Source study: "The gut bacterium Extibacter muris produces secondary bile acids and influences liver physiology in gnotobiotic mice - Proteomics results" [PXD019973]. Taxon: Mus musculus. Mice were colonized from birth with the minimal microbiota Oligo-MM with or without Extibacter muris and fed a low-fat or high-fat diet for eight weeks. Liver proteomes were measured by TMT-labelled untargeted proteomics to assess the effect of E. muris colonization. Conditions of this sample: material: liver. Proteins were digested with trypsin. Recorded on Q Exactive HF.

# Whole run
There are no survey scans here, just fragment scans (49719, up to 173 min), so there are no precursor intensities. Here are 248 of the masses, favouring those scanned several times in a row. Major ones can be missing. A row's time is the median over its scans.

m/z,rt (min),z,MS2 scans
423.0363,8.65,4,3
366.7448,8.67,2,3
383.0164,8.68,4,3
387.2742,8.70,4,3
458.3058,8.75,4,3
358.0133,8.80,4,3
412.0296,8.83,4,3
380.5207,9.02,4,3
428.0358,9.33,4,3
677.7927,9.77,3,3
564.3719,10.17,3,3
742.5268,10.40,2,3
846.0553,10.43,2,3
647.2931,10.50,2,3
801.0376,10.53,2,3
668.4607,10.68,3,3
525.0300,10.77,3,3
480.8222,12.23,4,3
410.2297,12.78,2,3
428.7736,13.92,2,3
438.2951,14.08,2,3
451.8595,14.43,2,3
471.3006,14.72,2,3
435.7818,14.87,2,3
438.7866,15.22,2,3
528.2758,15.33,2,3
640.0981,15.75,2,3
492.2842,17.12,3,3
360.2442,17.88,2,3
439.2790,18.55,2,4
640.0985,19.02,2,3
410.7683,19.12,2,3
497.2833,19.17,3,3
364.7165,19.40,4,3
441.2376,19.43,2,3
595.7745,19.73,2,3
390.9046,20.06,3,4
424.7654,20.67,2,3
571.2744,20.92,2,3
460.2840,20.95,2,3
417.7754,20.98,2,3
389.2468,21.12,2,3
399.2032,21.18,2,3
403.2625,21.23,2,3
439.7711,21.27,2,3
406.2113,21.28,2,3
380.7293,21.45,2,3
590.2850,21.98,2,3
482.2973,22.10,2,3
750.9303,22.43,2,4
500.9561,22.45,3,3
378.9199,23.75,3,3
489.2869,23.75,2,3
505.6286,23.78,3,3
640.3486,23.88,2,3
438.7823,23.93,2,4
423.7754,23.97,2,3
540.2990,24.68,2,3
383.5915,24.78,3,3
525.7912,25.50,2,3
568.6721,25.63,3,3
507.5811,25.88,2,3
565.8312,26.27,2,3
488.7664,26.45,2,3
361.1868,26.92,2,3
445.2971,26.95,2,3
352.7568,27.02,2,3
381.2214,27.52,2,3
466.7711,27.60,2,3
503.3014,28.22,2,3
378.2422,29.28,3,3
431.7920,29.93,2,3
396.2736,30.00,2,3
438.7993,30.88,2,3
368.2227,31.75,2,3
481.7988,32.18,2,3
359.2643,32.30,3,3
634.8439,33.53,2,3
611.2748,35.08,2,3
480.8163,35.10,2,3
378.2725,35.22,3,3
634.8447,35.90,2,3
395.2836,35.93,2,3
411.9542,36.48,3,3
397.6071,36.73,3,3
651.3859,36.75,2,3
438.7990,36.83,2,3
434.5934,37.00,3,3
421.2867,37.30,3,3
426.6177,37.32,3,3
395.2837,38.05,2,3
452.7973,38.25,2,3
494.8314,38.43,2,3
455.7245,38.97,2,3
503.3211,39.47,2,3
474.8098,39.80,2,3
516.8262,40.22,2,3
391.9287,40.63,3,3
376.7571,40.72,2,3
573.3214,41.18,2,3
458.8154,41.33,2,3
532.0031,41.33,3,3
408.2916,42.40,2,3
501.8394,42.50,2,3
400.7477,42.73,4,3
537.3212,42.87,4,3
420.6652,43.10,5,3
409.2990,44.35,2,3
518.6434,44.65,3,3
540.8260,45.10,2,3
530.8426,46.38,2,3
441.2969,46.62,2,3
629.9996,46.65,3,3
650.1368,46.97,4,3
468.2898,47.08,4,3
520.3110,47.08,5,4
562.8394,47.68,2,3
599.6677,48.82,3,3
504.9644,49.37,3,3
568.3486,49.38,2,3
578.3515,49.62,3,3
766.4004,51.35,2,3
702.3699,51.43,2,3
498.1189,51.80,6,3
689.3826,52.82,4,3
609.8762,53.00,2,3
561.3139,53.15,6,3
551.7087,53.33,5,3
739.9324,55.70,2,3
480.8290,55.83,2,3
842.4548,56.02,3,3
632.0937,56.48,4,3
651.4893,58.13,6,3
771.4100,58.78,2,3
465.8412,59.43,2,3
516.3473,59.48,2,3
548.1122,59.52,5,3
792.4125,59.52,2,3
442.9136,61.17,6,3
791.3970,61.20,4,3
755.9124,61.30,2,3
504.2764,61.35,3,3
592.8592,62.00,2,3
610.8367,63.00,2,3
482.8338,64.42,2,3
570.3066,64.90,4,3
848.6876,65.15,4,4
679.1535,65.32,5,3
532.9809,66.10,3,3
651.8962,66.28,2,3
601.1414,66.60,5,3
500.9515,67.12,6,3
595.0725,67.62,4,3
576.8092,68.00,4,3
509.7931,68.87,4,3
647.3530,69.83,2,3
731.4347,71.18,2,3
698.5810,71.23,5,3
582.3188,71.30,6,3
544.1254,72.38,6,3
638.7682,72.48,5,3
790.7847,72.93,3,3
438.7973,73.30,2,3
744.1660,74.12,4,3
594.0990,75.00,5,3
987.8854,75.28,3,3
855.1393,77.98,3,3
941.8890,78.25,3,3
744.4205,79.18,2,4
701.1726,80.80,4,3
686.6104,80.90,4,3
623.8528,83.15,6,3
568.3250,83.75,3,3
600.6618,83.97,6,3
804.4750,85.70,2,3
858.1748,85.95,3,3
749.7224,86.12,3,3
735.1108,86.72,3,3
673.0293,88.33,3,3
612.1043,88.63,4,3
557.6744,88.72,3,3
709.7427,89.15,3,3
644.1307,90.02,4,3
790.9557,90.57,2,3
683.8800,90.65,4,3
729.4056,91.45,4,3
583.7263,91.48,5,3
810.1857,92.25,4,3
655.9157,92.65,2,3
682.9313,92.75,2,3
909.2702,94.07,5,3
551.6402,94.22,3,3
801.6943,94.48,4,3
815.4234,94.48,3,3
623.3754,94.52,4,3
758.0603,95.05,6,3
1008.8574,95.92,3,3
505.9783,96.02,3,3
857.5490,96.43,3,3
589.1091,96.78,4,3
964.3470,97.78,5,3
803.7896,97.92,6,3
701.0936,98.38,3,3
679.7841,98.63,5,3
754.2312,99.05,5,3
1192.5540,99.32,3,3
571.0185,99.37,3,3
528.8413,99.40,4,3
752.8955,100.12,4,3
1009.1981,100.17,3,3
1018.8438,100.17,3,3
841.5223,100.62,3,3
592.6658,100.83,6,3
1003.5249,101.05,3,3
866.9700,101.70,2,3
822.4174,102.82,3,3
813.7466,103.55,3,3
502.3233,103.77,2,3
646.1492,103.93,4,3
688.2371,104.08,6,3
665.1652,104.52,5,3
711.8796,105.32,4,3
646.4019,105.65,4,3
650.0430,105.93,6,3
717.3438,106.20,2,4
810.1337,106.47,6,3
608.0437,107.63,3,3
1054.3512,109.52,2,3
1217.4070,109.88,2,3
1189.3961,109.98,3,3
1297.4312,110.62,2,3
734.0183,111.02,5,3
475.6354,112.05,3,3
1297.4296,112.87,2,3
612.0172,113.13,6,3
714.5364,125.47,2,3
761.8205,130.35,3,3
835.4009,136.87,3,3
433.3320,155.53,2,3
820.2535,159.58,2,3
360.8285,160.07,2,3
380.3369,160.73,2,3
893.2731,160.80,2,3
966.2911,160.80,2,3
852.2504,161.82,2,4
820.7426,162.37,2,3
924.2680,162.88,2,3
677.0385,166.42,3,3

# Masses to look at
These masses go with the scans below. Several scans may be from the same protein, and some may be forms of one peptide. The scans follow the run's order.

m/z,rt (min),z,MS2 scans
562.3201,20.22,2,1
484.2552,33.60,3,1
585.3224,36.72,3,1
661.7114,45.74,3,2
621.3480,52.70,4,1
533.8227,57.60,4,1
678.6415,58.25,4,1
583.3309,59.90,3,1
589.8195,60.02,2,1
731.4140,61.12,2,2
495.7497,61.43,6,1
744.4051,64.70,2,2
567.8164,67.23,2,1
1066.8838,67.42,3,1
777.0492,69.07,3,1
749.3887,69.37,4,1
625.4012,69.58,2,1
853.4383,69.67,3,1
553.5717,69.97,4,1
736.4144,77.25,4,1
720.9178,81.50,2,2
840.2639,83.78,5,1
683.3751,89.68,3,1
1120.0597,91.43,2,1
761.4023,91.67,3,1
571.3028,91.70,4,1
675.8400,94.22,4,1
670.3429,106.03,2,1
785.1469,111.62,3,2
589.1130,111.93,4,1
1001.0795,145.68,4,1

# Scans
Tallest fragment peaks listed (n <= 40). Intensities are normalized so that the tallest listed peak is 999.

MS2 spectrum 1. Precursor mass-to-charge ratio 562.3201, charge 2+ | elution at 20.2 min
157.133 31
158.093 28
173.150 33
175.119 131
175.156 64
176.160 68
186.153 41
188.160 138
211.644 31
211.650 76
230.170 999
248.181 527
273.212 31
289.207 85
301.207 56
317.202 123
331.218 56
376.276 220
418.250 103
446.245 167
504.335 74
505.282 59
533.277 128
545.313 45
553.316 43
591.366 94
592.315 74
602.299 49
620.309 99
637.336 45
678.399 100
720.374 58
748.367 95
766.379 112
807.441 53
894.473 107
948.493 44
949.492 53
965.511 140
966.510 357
Best candidate: (+229.16)-SDTSAGK(+229.16) (confidence 0.90)
Source protein: Zinc finger, imprinted 1 (Zim1, Q8C393)
Annotation:
  230.170 whole tag
  376.276 y1
  533.277 b3
  317.202 b1
  620.309 b4
  748.367 b6
  591.366 y4
  289.207 a1
  592.315 a4
  504.335 y3
  505.282 a3
  720.374 a6
  807.441 y6
  602.299 b4-H2O
  553.316 prec-H2O++

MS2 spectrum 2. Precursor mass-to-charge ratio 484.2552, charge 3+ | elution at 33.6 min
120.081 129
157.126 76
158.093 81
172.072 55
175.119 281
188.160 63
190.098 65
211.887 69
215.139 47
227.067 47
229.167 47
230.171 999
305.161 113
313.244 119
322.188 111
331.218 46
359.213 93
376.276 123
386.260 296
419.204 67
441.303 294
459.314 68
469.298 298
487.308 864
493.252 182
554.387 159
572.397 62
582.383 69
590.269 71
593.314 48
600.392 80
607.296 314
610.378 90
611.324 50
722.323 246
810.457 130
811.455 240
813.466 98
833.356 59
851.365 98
Best candidate: EK(+229.16)IEDNGNFR (confidence 0.99)
Source protein: Major urinary protein 11 (Mup11, P04938) (or a close relative)
Annotation:
  230.171 whole tag
  487.308 b2
  607.296 y5
  469.298 b2-H2O
  175.119 y1
  722.323 y6
  493.252 y4
  120.081 immonium F
  305.161 y2-NH3
  322.188 y2
  851.365 y7
  158.093 y1-NH3
  600.392 b3
  590.269 y5-NH3
  582.383 b3-H2O
  459.314 a2
  419.204 y3-NH3
  572.397 a3
  833.356 y7-H2O
  172.072 internal NG

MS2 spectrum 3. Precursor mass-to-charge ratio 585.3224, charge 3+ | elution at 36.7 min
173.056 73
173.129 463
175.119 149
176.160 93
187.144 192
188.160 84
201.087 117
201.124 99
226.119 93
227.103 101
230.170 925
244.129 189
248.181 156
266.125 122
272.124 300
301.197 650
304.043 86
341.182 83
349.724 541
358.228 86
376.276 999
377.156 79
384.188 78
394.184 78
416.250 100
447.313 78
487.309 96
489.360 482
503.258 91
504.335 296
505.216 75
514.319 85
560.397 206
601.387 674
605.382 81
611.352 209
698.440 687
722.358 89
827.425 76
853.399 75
Best candidate: TVQQHQMVNQALK(+229.16) (confidence 0.90)
Source protein: BolA-like protein 3 (Bola3, Q8CEI1)
Annotation:
  376.276 y1
  230.170 whole tag
  489.360 y2
  173.129 a2
  560.397 y3
  201.124 b2
  722.358 b6
  394.184 internal QQH
  853.399 b7

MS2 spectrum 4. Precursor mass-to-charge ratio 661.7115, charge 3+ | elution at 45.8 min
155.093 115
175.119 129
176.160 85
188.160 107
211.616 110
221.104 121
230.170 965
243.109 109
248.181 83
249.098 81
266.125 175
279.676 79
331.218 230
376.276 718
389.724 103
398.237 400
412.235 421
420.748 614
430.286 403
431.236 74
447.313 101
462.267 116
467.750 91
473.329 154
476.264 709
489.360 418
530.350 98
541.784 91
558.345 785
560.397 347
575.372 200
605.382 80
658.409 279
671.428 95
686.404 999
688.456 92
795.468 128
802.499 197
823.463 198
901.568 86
Against scan 3, the neutral mass is about 229.17 Da heavier. Shared peaks include that scan's y1, y2 and y3. Shifted by that mass: that scan's b2 to 430.286.
Best candidate: (+229.16)-TVQQHQMVNQALK(+229.16) (confidence 0.99)
Source protein: BolA-like protein 3 (Bola3, Q8CEI1)
Annotation:
  686.404 b4
  230.170 whole tag
  558.345 b3
  376.276 y1
  476.264 b6++
  412.235 b5++
  489.360 y2
  430.286 b2
  560.397 y3
  658.409 a4
  331.218 b1
  823.463 b5
  802.499 y5
  266.125 internal QH
  795.468 a5
  243.109 internal NQ
  530.350 a3
  671.428 y4-NH3
  688.456 y4
  467.750 b6-NH3++
  541.784 b7++
  901.568 y6

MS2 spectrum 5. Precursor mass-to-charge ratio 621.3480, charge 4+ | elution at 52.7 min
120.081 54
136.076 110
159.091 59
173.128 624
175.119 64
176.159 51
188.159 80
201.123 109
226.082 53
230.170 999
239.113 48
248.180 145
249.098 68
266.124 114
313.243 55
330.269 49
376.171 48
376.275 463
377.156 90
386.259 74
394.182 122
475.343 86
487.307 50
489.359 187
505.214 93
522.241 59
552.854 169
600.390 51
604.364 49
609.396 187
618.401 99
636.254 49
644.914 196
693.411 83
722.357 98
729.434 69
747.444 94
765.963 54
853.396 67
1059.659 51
Compared with scan 3, this peptide measures about 728.42 Da heavier. The peaks in common include scan 3's b2, b6, b7, y1 and y2.
Best candidate: TVQQHQMVNQALK(+229.16)EEIK(+229.16) (confidence 0.90)
Source protein: BolA-like protein 3 (Bola3, Q8CEI1)
Annotation:
  230.170 whole tag
  173.128 a2
  376.275 y1
  644.914 y7++
  609.396 y6++
  489.359 y2
  552.854 y5++
  394.182 internal QQH
  266.124 internal QH
  201.123 b2
  618.401 y3
  722.357 b6
  747.444 y4
  729.434 y4-H2O
  853.396 b7
  522.241 internal QQHQ
  765.963 y9++
  600.390 y3-H2O
  487.307 internal K(+229.16)E

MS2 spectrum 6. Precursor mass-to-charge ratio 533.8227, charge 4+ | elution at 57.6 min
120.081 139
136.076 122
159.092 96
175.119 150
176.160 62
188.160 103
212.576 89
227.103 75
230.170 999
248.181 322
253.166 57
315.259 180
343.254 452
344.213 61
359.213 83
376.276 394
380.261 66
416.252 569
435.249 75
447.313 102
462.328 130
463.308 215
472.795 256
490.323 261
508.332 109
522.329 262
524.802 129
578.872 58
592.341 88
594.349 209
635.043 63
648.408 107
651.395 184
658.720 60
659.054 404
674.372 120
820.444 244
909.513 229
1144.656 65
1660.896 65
Best candidate: (+229.16)-EK(+229.16)DIVLRPEMSK(+229.16) (confidence 0.99)
Source protein: Bifunctional epoxide hydrolase 2 (Ephx2, P34914)
Annotation:
  230.170 whole tag
  416.252 b3++
  376.276 y1
  522.329 b5++
  472.795 b4++
  820.444 y5
  463.308 y2
  594.349 y3
  651.395 y9++
  648.408 b7-NH3++
  359.213 b1
  578.872 b6++

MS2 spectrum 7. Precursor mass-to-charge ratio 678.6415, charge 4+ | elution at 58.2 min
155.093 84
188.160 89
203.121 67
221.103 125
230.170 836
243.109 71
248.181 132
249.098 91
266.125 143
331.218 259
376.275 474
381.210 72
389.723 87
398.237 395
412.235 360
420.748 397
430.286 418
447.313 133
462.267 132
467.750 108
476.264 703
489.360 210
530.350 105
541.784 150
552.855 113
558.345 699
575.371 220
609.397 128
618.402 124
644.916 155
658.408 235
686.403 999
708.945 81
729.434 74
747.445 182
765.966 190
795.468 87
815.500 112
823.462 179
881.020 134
Against scan 5, this peptide measures about 229.17 Da heavier. The peaks in common include scan 5's y1, y2, y3, y4, y5++, y6++, y7++ and y9++. Moved by the same mass: scan 5's b2 to 430.286.
Best candidate: (+229.16)-TVQQHQMVNQALK(+229.16)EEIK(+229.16) (confidence 0.99)
Source protein: BolA-like protein 3 (Bola3, Q8CEI1)
Annotation:
  686.403 b4
  230.170 whole tag
  476.264 b6++
  558.345 b3
  376.275 y1
  430.286 b2
  412.235 b5++
  331.218 b1
  658.408 a4
  489.360 y2
  765.966 y9++
  747.445 y4
  823.462 b5
  644.916 y7++
  541.784 b7++
  266.125 internal QH
  881.020 y11++
  609.397 y6++
  618.402 y3
  552.855 y5++
  815.500 y10++
  467.750 b6-NH3++
  530.350 a3
  795.468 a5
  708.945 y8++
  729.434 y4-H2O
  243.109 internal NQ

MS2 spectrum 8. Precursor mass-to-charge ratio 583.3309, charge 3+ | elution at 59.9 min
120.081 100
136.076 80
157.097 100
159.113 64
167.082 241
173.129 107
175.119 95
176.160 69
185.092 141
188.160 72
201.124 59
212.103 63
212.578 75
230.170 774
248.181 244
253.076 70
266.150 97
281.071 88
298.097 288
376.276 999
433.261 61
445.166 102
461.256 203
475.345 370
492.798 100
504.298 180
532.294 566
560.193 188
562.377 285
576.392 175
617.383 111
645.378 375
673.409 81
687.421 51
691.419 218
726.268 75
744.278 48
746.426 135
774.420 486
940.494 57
Best candidate: (+229.16)-SGSALEPSVESVK(+229.16) (confidence 0.99)
Source protein: Protein phosphatase 1B (Ppm1b, P36993)
Annotation:
  376.276 y1
  230.170 whole tag
  532.294 b4
  774.420 b6
  645.378 b5
  475.345 y2
  562.377 y3
  167.082 internal PS-H2O
  691.419 y4
  461.256 b3
  504.298 a4
  185.092 internal PS
  746.426 a6
  617.383 a5
  157.097 internal PS-CO
  673.409 y4-H2O
  433.261 a3
  940.494 b8-H2O

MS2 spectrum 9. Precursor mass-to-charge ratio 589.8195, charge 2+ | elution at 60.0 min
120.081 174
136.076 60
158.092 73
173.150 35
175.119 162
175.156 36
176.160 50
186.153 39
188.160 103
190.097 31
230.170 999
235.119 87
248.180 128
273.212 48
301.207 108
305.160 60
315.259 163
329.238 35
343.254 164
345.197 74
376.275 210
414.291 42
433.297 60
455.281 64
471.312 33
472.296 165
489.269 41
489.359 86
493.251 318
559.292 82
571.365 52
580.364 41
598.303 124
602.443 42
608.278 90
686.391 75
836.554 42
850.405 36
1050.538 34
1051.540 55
Best candidate: (+229.16)-IEVN(+0.98)GNFR (confidence 0.99)
Source protein: a variant or close relative of Major urinary protein 11 (Mup11, P04938)
Annotation:
  230.170 whole tag
  493.251 y4
  120.081 immonium F
  472.296 b2
  343.254 b1
  315.259 a1
  175.119 y1
  608.278 y5
  686.391 b4
  158.092 y1-NH3
  305.160 y2-NH3
  571.365 b3

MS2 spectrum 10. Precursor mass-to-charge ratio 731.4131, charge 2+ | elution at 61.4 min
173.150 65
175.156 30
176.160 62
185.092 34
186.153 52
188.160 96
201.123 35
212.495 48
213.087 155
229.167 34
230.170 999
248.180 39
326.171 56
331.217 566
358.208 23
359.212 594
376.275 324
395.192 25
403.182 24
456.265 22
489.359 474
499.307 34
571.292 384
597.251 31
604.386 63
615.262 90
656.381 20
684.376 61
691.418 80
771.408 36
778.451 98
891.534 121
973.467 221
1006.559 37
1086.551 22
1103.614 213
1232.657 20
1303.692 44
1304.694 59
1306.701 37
Best candidate: (+229.16)-EPDLSSDIK(+229.16) (confidence 0.99)
Source protein: Major urinary protein 11 (Mup11, P04938) (or a close relative)
Annotation:
  230.170 whole tag
  359.212 b1
  331.217 a1
  489.359 y2
  571.292 b3
  376.275 y1
  973.467 b7
  1103.614 y8
  213.087 internal PD
  891.534 y6
  778.451 y5
  615.262 internal PDLSSD
  691.418 y4
  604.386 y3
  684.376 b4
  326.171 internal PDL
  1006.559 y7
  771.408 b5
  201.123 internal LS
  185.092 internal PD-CO
  403.182 internal DLSS
  1086.551 b8
  456.265 b2
  656.381 a4

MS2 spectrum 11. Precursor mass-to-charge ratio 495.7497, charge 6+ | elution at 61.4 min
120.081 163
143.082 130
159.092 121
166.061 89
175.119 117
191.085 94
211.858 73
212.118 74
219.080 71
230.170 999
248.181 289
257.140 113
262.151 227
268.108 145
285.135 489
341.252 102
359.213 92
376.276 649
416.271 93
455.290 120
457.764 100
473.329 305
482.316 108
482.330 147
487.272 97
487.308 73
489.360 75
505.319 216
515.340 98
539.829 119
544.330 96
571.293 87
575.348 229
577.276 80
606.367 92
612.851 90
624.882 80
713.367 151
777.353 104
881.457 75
Best candidate: FHTVRDEEC(+57.02)SELSMVADK(+229.16)TEK(+229.16) (confidence 0.90)
Source protein: Major urinary protein 11 (Mup11, P04938) (or a close relative)
Annotation:
  230.170 whole tag
  376.276 y1
  285.135 b2
  575.348 y6++
  505.319 y2
  120.081 immonium F
  539.829 y5++
  257.140 a2
  482.316 y4++
  544.330 internal ADK(+229.16)
  606.367 y3
  624.882 y7++
  487.308 y2-H2O

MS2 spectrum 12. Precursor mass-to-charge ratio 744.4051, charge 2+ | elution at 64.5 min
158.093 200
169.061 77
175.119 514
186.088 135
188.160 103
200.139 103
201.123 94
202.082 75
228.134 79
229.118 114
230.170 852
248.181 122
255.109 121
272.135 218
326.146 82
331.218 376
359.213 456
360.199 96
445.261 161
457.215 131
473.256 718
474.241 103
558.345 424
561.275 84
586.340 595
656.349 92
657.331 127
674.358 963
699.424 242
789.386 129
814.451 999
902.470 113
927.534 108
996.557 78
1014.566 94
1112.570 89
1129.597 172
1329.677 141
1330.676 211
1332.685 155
Best candidate: (+229.16)-ENIIDLSNANR (confidence 0.99)
Source protein: Major urinary protein 11 (Mup11, P04938) (or a close relative)
Annotation:
  814.451 b5
  674.358 y6
  230.170 whole tag
  473.256 b2
  586.340 b3
  175.119 y1
  359.213 b1
  558.345 a3
  331.218 a1
  699.424 b4
  272.135 y2-NH3
  158.093 y1-NH3
  1129.597 y10
  445.261 a2
  186.088 internal NA
  457.215 y4-NH3
  789.386 y7
  657.331 y6-NH3
  229.118 internal ID
  902.470 y8
  927.534 b6
  200.139 internal NI-CO
  474.241 y4
  360.199 y3
  1014.566 b7
  201.123 internal LS
  656.349 y6-H2O
  1112.570 y10-NH3
  561.275 y5
  228.134 internal NI
  996.557 b7-H2O
  202.082 internal SN

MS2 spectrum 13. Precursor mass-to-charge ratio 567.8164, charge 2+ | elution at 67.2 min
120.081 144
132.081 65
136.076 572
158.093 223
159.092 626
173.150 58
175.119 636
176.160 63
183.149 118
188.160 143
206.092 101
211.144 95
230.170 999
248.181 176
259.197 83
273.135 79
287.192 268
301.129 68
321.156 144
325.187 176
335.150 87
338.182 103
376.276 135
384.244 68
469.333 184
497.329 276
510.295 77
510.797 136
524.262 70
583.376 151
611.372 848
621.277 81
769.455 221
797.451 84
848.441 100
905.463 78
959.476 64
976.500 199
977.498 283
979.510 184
Best candidate: (+229.16)-GPLNWYR (confidence 0.99)
Source protein: Bifunctional epoxide hydrolase 2 (Ephx2, P34914)
Annotation:
  230.170 whole tag
  611.372 b4
  175.119 y1
  159.092 immonium W
  136.076 immonium Y
  497.329 b3
  287.192 b1
  158.093 y1-NH3
  769.455 a5
  469.333 a3
  325.187 internal PLN
  583.376 a4
  321.156 y2-NH3
  183.149 internal PL-CO
  338.182 y2
  848.441 y6
  211.144 internal PL
  797.451 b5
  259.197 a1
  621.277 y4-NH3
  273.135 internal NW-CO
  524.262 y3
  384.244 b2
  301.129 internal NW

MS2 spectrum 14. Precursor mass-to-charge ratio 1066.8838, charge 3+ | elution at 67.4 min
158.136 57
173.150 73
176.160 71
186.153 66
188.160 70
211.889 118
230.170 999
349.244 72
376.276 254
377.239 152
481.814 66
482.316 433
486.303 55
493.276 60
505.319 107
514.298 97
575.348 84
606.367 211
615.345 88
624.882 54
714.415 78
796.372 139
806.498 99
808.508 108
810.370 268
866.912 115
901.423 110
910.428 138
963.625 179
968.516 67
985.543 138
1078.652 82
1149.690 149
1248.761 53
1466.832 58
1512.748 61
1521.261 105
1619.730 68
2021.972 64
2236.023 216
Against scan 11, this peptide measures about 229.18 Da heavier. Shared peaks include that scan's y1, y2, y3, y4++, y6++ and y7++. Shifted by that mass: that scan's b2 to 514.298.
Best candidate: (+229.16)-FHTVRDEEC(+57.02)SELSMVADK(+229.16)TEK(+229.16) (confidence 0.99)
Source protein: Major urinary protein 11 (Mup11, P04938) (or a close relative)
Annotation:
  230.170 whole tag
  482.316 y4++
  810.370 b11++
  376.276 y1
  2236.023 b17
  606.367 y3
  963.625 y4
  377.239 b1
  1149.690 y6
  985.543 b6
  910.428 b13++
  866.912 b12++
  901.423 b13-H2O++
  505.319 y2
  514.298 b2
  615.345 b3
  575.348 y6++
  1078.652 y5
  714.415 b4
  349.244 a1
  1619.730 b11
  968.516 b6-NH3
  493.276 b6++
  1466.832 y9
  486.303 a2
  624.882 y7++
  1248.761 y7

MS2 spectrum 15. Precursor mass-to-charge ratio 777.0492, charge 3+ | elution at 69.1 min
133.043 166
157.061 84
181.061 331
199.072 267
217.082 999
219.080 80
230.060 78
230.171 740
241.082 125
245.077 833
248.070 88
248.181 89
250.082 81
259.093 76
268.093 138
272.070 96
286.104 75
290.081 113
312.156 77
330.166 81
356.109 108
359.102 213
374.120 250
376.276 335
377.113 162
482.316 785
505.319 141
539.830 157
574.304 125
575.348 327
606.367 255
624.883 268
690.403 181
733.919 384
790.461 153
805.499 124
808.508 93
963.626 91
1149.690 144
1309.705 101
Against scan 11, the neutral mass is about 640.33 Da lighter. Recurring here: that scan's y1, y2, y3, y4++, y5++, y6++ and y7++.
Best candidate: DEEC(+57.02)SELSMVADK(+229.16)TEK(+229.16) (confidence 0.99)
Source protein: Major urinary protein 11 (Mup11, P04938) (or a close relative)
Annotation:
  217.082 a2
  245.077 b2
  482.316 y4++
  230.171 whole tag
  733.919 y9++
  376.276 y1
  575.348 y6++
  624.883 y7++
  606.367 y3
  374.120 b3
  359.102 internal EC(+57.02)S-H2O
  690.403 y8++
  133.043 immonium C(cam)
  377.113 internal EC(+57.02)S
  539.830 y5++
  790.461 y10++
  1149.690 y6
  505.319 y2
  241.082 internal EE-H2O
  290.081 internal EC(+57.02)
  356.109 b3-H2O
  272.070 internal EC(+57.02)-H2O
  963.626 y4
  248.070 internal C(+57.02)S
  330.166 internal SEL
  219.080 internal SM
  230.060 internal C(+57.02)S-H2O
  312.156 internal SEL-H2O
  259.093 internal EE

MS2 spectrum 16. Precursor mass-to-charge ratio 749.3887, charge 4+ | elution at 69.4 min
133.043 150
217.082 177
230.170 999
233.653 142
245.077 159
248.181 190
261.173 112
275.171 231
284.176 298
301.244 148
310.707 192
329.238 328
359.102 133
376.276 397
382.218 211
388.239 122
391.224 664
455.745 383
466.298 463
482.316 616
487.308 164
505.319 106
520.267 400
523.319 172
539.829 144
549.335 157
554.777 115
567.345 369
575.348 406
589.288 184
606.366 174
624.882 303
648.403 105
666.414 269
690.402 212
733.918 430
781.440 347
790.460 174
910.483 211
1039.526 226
Against scan 15, the neutral mass is about 665.40 Da heavier. Shared peaks include scan 15's y3, y4++, y5++, y6++, y7++, y8++, y9++ and y10++. Shifted by that mass: scan 15's b2 to 910.483 (b6 here), b3 to 1039.526 (b7 here).
Best candidate: (+229.16)-VHTVDEEC(+57.02)SELSMVADK(+229.16)TEK(+229.16) (confidence 0.99)
Source protein: a variant or close relative of Major urinary protein 11 (Mup11, P04938)
Annotation:
  230.170 whole tag
  391.224 b5++
  482.316 y4++
  466.298 b2
  733.918 y9++
  575.348 y6++
  520.267 b7++
  376.276 y1
  455.745 b6++
  567.345 b3
  781.440 b5
  329.238 b1
  624.882 y7++
  284.176 b3++
  666.414 b4
  275.171 b3-H2O++
  1039.526 b7
  690.402 y8++
  910.483 b6
  382.218 b5-H2O++
  217.082 internal SE
  606.366 y3
  790.460 y10++
  487.308 y2-H2O
  245.077 internal DE
  549.335 b3-H2O
  133.043 immonium C(cam)
  301.244 a1
  539.829 y5++
  233.653 b2++
  505.319 y2
  648.403 b4-H2O

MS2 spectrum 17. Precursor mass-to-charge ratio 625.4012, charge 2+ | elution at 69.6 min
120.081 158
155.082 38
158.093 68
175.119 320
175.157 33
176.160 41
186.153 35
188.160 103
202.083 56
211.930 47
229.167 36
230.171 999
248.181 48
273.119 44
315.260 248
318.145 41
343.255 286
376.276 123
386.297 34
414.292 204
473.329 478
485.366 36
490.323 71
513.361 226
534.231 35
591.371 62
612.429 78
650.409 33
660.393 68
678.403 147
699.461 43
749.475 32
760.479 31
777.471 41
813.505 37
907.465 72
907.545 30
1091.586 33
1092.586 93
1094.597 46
Best candidate: (+229.16)-IFTSVPK(+229.16) (confidence 0.99)
Source protein: BolA-like protein 3 (Bola3, Q8CEI1)
Annotation:
  230.171 whole tag
  473.329 y2
  343.255 b1
  315.260 a1
  120.081 immonium F
  678.403 b4
  376.276 y1
  490.323 b2
  660.393 b4-H2O
  591.371 b3
  777.471 b5
  650.409 a4
  749.475 a5
  760.479 y5
  907.545 y6
Likely also present: (+229.16)-LAVVSNFDR (2+), giving y1 175.119, b2 414.292, b3 513.361, b4 612.429, b5 699.461, b6 813.505, y8 907.465

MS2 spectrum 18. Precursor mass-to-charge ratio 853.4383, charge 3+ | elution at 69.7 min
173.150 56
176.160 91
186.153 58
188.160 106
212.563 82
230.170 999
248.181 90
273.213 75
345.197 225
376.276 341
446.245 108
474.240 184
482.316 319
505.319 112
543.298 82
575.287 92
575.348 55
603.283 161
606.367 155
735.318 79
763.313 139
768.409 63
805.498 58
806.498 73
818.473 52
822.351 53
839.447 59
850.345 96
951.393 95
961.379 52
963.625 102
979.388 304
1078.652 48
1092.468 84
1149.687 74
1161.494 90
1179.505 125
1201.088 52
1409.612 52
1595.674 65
Compared with scan 15, the neutral mass is about 229.17 Da heavier. Shared peaks include scan 15's y1, y2, y3, y4, y4++, y6 and y6++. Moved by the same mass: that scan's b2 to 474.240, b3 to 603.283.
Best candidate: (+229.16)-DEEC(+57.02)SELSMVADK(+229.16)TEK(+229.16) (confidence 0.99)
Source protein: Major urinary protein 11 (Mup11, P04938) (or a close relative)
Annotation:
  230.170 whole tag
  376.276 y1
  482.316 y4++
  979.388 b6
  345.197 b1
  474.240 b2
  603.283 b3
  606.367 y3
  763.313 b4
  1179.505 b8
  505.319 y2
  446.245 a2
  963.625 y4
  850.345 b5
  951.393 a6
  575.287 a3
  1161.494 b8-H2O
  1092.468 b7
  735.318 a4
  1149.687 y6
  1595.674 b12
  575.348 y6++
  822.351 a5
  961.379 b6-H2O
  1409.612 b10
  1078.652 y5

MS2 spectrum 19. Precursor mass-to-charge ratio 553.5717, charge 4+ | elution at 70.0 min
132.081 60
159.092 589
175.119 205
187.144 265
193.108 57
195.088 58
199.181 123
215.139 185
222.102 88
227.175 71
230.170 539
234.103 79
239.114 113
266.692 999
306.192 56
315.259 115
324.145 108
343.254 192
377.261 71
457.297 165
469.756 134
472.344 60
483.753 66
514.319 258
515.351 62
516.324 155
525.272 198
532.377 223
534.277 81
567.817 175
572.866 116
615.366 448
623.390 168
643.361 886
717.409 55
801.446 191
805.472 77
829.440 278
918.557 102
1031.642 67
Best candidate: (+229.16)-INGEWHTIILASDK(+229.16)R (confidence 0.99)
Source protein: Major urinary protein 11 (Mup11, P04938) (or a close relative)
Annotation:
  266.692 y2++
  643.361 b4
  159.092 immonium W
  230.170 whole tag
  615.366 a4
  829.440 b5
  187.144 internal TI-CO
  514.319 b3
  532.377 y2
  175.119 y1
  525.272 b7-H2O++
  343.254 b1
  801.446 a5
  215.139 internal TI
  623.390 y9++
  457.297 b2
  516.324 y7++
  199.181 internal II-CO
  572.866 y8++
  315.259 a1
  239.114 internal HT
  324.145 internal WH
  918.557 y6
  534.277 b7++
  805.472 y5
  227.175 internal II
  1031.642 y7
  483.753 b6++
  515.351 y2-NH3
  717.409 y4-NH3

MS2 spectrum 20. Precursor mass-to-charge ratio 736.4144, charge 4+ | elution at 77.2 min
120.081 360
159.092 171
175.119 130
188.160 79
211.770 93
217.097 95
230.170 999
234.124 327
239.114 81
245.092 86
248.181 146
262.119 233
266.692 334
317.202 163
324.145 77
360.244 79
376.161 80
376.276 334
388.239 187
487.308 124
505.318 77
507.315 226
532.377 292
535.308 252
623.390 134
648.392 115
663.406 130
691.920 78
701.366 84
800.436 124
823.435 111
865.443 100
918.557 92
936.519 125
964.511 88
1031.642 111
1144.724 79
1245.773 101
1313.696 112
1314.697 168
Against scan 19, the neutral mass is about 731.37 Da heavier. Recurring here: that scan's y1, y2, y2++, y6, y7 and y9++.
Best candidate: NFNVEK(+229.16)INGEWHTIILASDK(+229.16)R (confidence 0.90)
Source protein: Major urinary protein 11 (Mup11, P04938) (or a close relative)
Annotation:
  230.170 whole tag
  120.081 immonium F
  266.692 y2++
  234.124 a2
  532.377 y2
  262.119 b2
  507.315 y7-H2O++
  159.092 immonium W
  623.390 y9++
  175.119 y1
  487.308 internal EK(+229.16)
  1031.642 y7
  1245.773 y9
  918.557 y6
  245.092 b2-NH3
  239.114 internal HT
  376.161 b3
  1144.724 y8
  691.920 y10++
  324.145 internal WH

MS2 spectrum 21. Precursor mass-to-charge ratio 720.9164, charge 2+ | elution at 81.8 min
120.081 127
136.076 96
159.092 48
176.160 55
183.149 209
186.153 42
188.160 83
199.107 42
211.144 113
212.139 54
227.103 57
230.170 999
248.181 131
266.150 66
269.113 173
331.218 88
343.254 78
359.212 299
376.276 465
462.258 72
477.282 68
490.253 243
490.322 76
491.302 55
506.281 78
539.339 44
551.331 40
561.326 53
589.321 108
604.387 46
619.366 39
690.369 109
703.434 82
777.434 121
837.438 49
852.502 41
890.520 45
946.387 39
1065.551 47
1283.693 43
Best candidate: (+229.16)-EMVTFLDK(+229.16) (confidence 0.90)
Source protein: Bifunctional epoxide hydrolase 2 (Ephx2, P34914)
Annotation:
  230.170 whole tag
  376.276 y1
  359.212 b1
  490.253 b2
  120.081 immonium F
  690.369 b4
  589.321 b3
  331.218 a1
  462.258 a2
  491.302 y2
  561.326 a3
  837.438 b5
  1065.551 b7
  604.387 y3
  852.502 y5

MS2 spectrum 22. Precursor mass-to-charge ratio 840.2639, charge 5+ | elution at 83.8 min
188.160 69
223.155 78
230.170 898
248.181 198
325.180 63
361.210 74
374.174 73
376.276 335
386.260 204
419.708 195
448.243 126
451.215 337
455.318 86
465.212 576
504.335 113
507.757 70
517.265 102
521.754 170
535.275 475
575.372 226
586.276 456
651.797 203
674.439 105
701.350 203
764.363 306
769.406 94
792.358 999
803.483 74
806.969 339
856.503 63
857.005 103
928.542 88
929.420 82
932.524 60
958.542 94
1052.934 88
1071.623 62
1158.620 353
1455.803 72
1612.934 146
Best candidate: (+229.16)-MSSPC(+57.02)HIEMILTEK(+229.16)EQIVPK(+229.16)PEEEVAQK(+229.16) (confidence 0.99)
Source protein: Large ribosomal subunit protein uL22 (Rpl17, Q9CPR4)
Annotation:
  792.358 b5
  230.170 whole tag
  465.212 b6++
  535.275 b3
  586.276 b8++
  1158.620 y8
  806.969 y10++
  376.276 y1
  764.363 a5
  575.372 y3
  651.797 b9++
  521.754 b7++
  1612.934 y10
  448.243 b2
  504.335 y2
  674.439 y4
  857.005 y11++ iso1
  517.265 b3-H2O
  455.318 internal PK(+229.16)
  929.420 b6
  803.483 y5
  361.210 b1
  374.174 internal IEM
  856.503 y11++
  932.524 y6

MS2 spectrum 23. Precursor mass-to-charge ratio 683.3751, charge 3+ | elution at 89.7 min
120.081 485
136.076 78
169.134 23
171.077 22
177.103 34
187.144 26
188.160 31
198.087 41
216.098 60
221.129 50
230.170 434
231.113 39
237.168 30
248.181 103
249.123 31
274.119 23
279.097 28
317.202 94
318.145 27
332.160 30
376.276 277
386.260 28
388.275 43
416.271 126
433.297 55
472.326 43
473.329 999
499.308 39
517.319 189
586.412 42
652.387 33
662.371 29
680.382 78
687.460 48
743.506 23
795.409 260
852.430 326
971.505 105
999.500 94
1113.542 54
Best candidate: (+229.16)-SVTYDGFNTFTIPK(+229.16) (confidence 0.99)
Source protein: Major urinary protein 11 (Mup11, P04938) (or a close relative)
Annotation:
  473.329 y2
  120.081 immonium F
  230.170 whole tag
  852.430 b6
  376.276 y1
  795.409 b5
  517.319 b3
  416.271 b2
  971.505 a7
  999.500 b7
  317.202 b1
  136.076 immonium Y
  680.382 b4
  216.098 internal NT
  1113.542 b8
  221.129 internal TF-CO
  687.460 y4
  388.275 a2
  586.412 y3
  198.087 internal NT-H2O
  499.308 b3-H2O
  231.113 internal TF-H2O
  652.387 a4
  249.123 internal TF
  237.168 y2++
  662.371 b4-H2O
  279.097 internal YD

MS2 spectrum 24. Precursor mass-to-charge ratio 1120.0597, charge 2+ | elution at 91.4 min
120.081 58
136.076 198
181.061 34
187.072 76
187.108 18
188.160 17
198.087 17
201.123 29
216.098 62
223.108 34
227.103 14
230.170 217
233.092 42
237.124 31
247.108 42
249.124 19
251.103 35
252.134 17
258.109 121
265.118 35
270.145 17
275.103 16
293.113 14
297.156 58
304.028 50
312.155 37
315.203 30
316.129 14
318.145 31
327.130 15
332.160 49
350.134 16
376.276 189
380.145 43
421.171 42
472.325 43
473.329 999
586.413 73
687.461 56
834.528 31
Compared with scan 23, this peptide measures about 191.00 Da heavier. Shared peaks include that scan's y1, y2, y3 and y4.
Best candidate: AGEYSVTYDGFNTFTIPK(+229.16) (confidence 0.90)
Source protein: Major urinary protein 11 (Mup11, P04938) (or a close relative)
Annotation:
  473.329 y2
  230.170 whole tag
  136.076 immonium Y
  376.276 y1
  258.109 b3
  187.072 internal GE
  586.413 y3
  216.098 internal NT
  120.081 immonium F
  687.461 y4
  380.145 internal EYS
  421.171 b4
  247.108 internal TY-H2O
  233.092 internal YS-H2O
  251.103 internal YS
  265.118 internal TY
  223.108 internal YS-CO
  834.528 y5
  237.124 internal TY-CO
  201.123 internal VT
  249.124 internal TF
  187.108 internal SV
  198.087 internal NT-H2O
  350.134 internal GEY
  275.103 internal EY-H2O
  293.113 internal EY

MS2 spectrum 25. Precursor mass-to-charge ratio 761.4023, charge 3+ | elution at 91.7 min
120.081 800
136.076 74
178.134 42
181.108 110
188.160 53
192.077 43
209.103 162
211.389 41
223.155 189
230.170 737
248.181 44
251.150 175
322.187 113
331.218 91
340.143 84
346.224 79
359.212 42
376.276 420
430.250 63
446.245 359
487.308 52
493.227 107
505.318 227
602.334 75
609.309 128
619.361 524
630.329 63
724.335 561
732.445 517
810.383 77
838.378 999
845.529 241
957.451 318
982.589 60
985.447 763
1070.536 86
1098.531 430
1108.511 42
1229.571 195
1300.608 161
Best candidate: (+229.16)-TDYDNFLMAHLINEK(+229.16) (confidence 0.99)
Source protein: Major urinary protein 11 (Mup11, P04938) (or a close relative)
Annotation:
  838.378 b5
  120.081 immonium F
  985.447 b6
  230.170 whole tag
  724.335 b4
  619.361 y3
  732.445 y4
  1098.531 b7
  376.276 y1
  446.245 b2
  957.451 a6
  845.529 y5
  505.318 y2
  1229.571 b8
  223.155 internal HL-CO
  251.150 internal HL
  209.103 internal AH
  1300.608 b9
  609.309 b3
  322.187 internal AHL
  181.108 internal AH-CO
  331.218 b1
  1070.536 a7
  340.143 internal MAH
  810.383 a5
  602.334 y3-NH3
  136.076 immonium Y
  982.589 y6
  487.308 y2-H2O

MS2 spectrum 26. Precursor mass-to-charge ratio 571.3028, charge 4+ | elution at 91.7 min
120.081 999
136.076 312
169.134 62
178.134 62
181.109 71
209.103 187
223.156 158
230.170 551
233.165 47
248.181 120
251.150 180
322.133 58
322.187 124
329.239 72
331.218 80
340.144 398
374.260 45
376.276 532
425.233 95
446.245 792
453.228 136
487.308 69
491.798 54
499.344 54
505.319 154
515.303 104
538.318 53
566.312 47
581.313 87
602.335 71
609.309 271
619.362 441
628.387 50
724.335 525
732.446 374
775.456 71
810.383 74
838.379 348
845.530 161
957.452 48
Same neutral mass as scan 25, at another charge and at about the same time. The peaks in common include scan 25's b3, b4, b5, y1, y2, y3, y4 and y5.
Best candidate: (+229.16)-TDYDNFLMAHLINEK(+229.16) (confidence 0.99)
Source protein: Major urinary protein 11 (Mup11, P04938) (or a close relative)
Annotation:
  120.081 immonium F
  446.245 b2
  230.170 whole tag
  376.276 y1
  724.335 b4
  619.362 y3
  340.144 internal MAH
  732.446 y4
  838.379 b5
  136.076 immonium Y
  609.309 b3
  209.103 internal AH
  251.150 internal HL
  845.530 y5
  223.156 internal HL-CO
  505.319 y2
  453.228 internal LMAH
  322.187 internal AHL
  581.313 a3
  331.218 b1
  810.383 a5
  602.335 y3-NH3
  181.109 internal AH-CO
  487.308 y2-H2O
  491.798 y6++

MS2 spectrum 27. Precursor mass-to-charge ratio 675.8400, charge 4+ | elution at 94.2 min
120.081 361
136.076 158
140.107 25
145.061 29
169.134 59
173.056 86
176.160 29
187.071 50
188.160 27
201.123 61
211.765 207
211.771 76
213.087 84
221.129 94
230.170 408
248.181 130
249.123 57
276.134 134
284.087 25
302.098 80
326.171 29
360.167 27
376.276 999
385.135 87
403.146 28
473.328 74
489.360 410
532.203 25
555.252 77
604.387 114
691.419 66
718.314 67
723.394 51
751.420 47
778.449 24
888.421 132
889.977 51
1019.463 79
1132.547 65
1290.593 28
Relative to scan 10, the neutral mass is about 1238.52 Da heavier. The peaks in common include scan 10's y1, y2, y3, y4 and y5.
Best candidate: DGETFQLMGLYGREPDLSSDIK(+229.16) (confidence 0.90)
Source protein: Major urinary protein 11 (Mup11, P04938) (or a close relative)
Annotation:
  376.276 y1
  489.360 y2
  230.170 whole tag
  120.081 immonium F
  136.076 immonium Y
  276.134 internal FQ
  604.387 y3
  221.129 internal TF-CO
  385.135 b4-H2O
  173.056 b2
  213.087 internal PD
  302.098 b3
  691.419 y4
  201.123 internal LS
  249.123 internal TF
  723.394 y11++
  889.977 y14++
  187.071 internal GE
  326.171 internal PDL
  145.061 a2
  403.146 b4
  284.087 b3-H2O
  532.203 b5-H2O
  778.449 y5

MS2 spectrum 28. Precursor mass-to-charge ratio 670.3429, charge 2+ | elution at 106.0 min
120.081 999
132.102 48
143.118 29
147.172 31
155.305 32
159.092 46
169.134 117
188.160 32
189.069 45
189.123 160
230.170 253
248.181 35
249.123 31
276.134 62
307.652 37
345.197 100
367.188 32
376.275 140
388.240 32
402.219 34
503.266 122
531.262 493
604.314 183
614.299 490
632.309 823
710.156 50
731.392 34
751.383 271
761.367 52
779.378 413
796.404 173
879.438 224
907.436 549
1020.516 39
Best candidate: (+229.16)-DGETFQLMGL (confidence 0.99)
Source protein: Major urinary protein 11 (Mup11, P04938) (or a close relative)
Annotation:
  120.081 immonium F
  632.309 b4
  907.436 b6
  531.262 b3
  614.299 b4-H2O
  779.378 b5
  751.383 a5
  230.170 whole tag
  879.438 a6
  604.314 a4
  189.123 y2
  503.266 a3
  345.197 b1
  276.134 internal FQ
  761.367 b5-H2O
  132.102 y1
  189.069 internal MG
  1020.516 b7
  402.219 b2
  249.123 internal TF

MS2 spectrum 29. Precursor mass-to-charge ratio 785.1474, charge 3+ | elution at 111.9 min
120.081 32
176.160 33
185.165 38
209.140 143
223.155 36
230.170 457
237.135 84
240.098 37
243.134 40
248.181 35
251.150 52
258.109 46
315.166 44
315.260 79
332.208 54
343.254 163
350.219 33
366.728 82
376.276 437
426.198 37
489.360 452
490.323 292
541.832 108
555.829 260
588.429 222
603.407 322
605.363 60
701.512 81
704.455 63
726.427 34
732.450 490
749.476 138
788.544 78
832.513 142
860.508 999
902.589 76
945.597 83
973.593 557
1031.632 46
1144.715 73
Best candidate: (+229.16)-LFLEQIHVLENSLVLK(+229.16) (confidence 0.99)
Source protein: Major urinary protein 11 (Mup11, P04938) (or a close relative)
Annotation:
  860.508 b5
  973.593 b6
  732.450 b4
  230.170 whole tag
  489.360 y2
  376.276 y1
  603.407 b3
  490.323 b2
  555.829 b7++
  588.429 y3
  343.254 b1
  209.140 internal HV-CO
  832.513 a5
  237.135 internal HV
  945.597 a6
  701.512 y4
  315.260 a1
  788.544 y5
  902.589 y6
  1144.715 y8
  704.455 a4
  605.363 b8++
  251.150 internal IH
  258.109 internal EQ
  1031.632 y7
  315.166 internal NSL
  243.134 internal LE
  240.098 internal EQ-H2O
  223.155 internal IH-CO
  726.427 b10++
  350.219 internal IHV
  120.081 immonium F

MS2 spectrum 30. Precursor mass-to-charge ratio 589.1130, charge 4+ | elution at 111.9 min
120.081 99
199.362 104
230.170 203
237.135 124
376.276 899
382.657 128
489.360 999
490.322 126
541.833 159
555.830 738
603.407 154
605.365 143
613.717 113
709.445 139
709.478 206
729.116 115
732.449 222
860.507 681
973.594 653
The same neutral mass as scan 29, at another charge and at about the same time. The peaks in common include that scan's b3, b4, b5, b6, b7++, b8++, y1 and y2.
Best candidate: (+229.16)-LFLEQIHVLENSLVLK(+229.16) (confidence 0.99)
Source protein: Major urinary protein 11 (Mup11, P04938) (or a close relative)
Annotation:
  489.360 y2
  376.276 y1
  555.830 b7++
  860.507 b5
  973.594 b6
  732.449 b4
  230.170 whole tag
  603.407 b3
  605.365 b8++
  490.322 b2
  237.135 internal HV
  120.081 immonium F

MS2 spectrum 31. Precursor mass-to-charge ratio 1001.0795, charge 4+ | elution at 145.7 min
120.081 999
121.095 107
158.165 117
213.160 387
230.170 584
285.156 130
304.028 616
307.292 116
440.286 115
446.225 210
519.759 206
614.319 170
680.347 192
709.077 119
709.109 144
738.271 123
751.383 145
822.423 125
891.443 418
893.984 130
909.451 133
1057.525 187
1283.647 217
Best candidate: (+229.16)-STFDAASFIGGIVLVLGVQAVIFFLYK(+229.16)FC(+57.02)K(+229.16) via the M+3 peak (confidence 0.60)
Source protein: Sialomucin core protein 24 (Cd164, Q9R0L9), if the peptide is right
Annotation:
  120.081 immonium F
  230.170 whole tag
  891.443 b7-H2O
  1283.647 b11
  680.347 b4
  751.383 b5
  909.451 b7
  285.156 internal GVQ
  822.423 b6

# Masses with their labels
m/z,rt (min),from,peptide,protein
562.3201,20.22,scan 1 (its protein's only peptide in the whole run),(+229.16)-SDTSAGK(+229.16),Zim1 (rests on one peptide)
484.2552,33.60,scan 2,EK(+229.16)IEDNGNFR,Mup11 (or a close relative)
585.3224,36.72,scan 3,TVQQHQMVNQALK(+229.16),Bola3
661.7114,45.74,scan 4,(+229.16)-TVQQHQMVNQALK(+229.16),Bola3
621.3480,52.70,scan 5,TVQQHQMVNQALK(+229.16)EEIK(+229.16),Bola3
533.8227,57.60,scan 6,(+229.16)-EK(+229.16)DIVLRPEMSK(+229.16),Ephx2
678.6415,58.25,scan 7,(+229.16)-TVQQHQMVNQALK(+229.16)EEIK(+229.16),Bola3
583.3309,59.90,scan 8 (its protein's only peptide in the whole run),(+229.16)-SGSALEPSVESVK(+229.16),Ppm1b (rests on one peptide)
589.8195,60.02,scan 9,(+229.16)-IEVN(+0.98)GNFR,a variant or close relative of Mup11
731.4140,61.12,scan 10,(+229.16)-EPDLSSDIK(+229.16),Mup11 (or a close relative)
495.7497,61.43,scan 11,FHTVRDEEC(+57.02)SELSMVADK(+229.16)TEK(+229.16),Mup11 (or a close relative)
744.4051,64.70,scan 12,(+229.16)-ENIIDLSNANR,Mup11 (or a close relative)
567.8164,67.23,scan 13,(+229.16)-GPLNWYR,Ephx2
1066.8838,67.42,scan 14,(+229.16)-FHTVRDEEC(+57.02)SELSMVADK(+229.16)TEK(+229.16),Mup11 (or a close relative)
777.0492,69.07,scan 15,DEEC(+57.02)SELSMVADK(+229.16)TEK(+229.16),Mup11 (or a close relative)
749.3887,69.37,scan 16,(+229.16)-VHTVDEEC(+57.02)SELSMVADK(+229.16)TEK(+229.16),a variant or close relative of Mup11
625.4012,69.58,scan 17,(+229.16)-IFTSVPK(+229.16),Bola3
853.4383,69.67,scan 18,(+229.16)-DEEC(+57.02)SELSMVADK(+229.16)TEK(+229.16),Mup11 (or a close relative)
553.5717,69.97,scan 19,(+229.16)-INGEWHTIILASDK(+229.16)R,Mup11 (or a close relative)
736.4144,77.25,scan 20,NFNVEK(+229.16)INGEWHTIILASDK(+229.16)R,Mup11 (or a close relative)
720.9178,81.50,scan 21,(+229.16)-EMVTFLDK(+229.16),Ephx2
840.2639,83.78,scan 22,(+229.16)-MSSPC(+57.02)HIEMILTEK(+229.16)EQIVPK(+229.16)PEEEVAQK(+229.16),Rpl17
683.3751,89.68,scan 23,(+229.16)-SVTYDGFNTFTIPK(+229.16),Mup11 (or a close relative)
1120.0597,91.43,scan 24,AGEYSVTYDGFNTFTIPK(+229.16),Mup11 (or a close relative)
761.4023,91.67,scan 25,(+229.16)-TDYDNFLMAHLINEK(+229.16),Mup11 (or a close relative)
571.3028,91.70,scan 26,(+229.16)-TDYDNFLMAHLINEK(+229.16),Mup11 (or a close relative)
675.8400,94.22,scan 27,DGETFQLMGLYGREPDLSSDIK(+229.16),Mup11 (or a close relative)
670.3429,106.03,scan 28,(+229.16)-DGETFQLMGL,Mup11 (or a close relative)
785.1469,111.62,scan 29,(+229.16)-LFLEQIHVLENSLVLK(+229.16),Mup11 (or a close relative)
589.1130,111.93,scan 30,(+229.16)-LFLEQIHVLENSLVLK(+229.16),Mup11 (or a close relative)
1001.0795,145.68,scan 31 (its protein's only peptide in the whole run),(+229.16)-STFDAASFIGGIVLVLGVQAVIFFLYK(+229.16)FC(+57.02)K(+229.16) via the M+3 peak (uncertain),"Cd164, if the peptide is right (rests on one peptide)"

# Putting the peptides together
- Scans 2, 9, 10, 11, 12, 14, 15, 16, 18, 19, 20, 23, 24, 25, 26, 27, 28, 29 and 30: 15 peptides of Major urinary protein 11 (Mup11, P04938) or of its close relatives.
- Scans 3, 4, 5, 7 and 17: 3 peptides of BolA-like protein 3 (Bola3, Q8CEI1). These scans cover residues 80-96 and 103-109 of its 110 residues.
- Scans 6, 13 and 21: 3 peptides of Bifunctional epoxide hydrolase 2 (Ephx2, P34914). These scans cover residues 314-321, 460-466 and 493-504 of its 554 residues.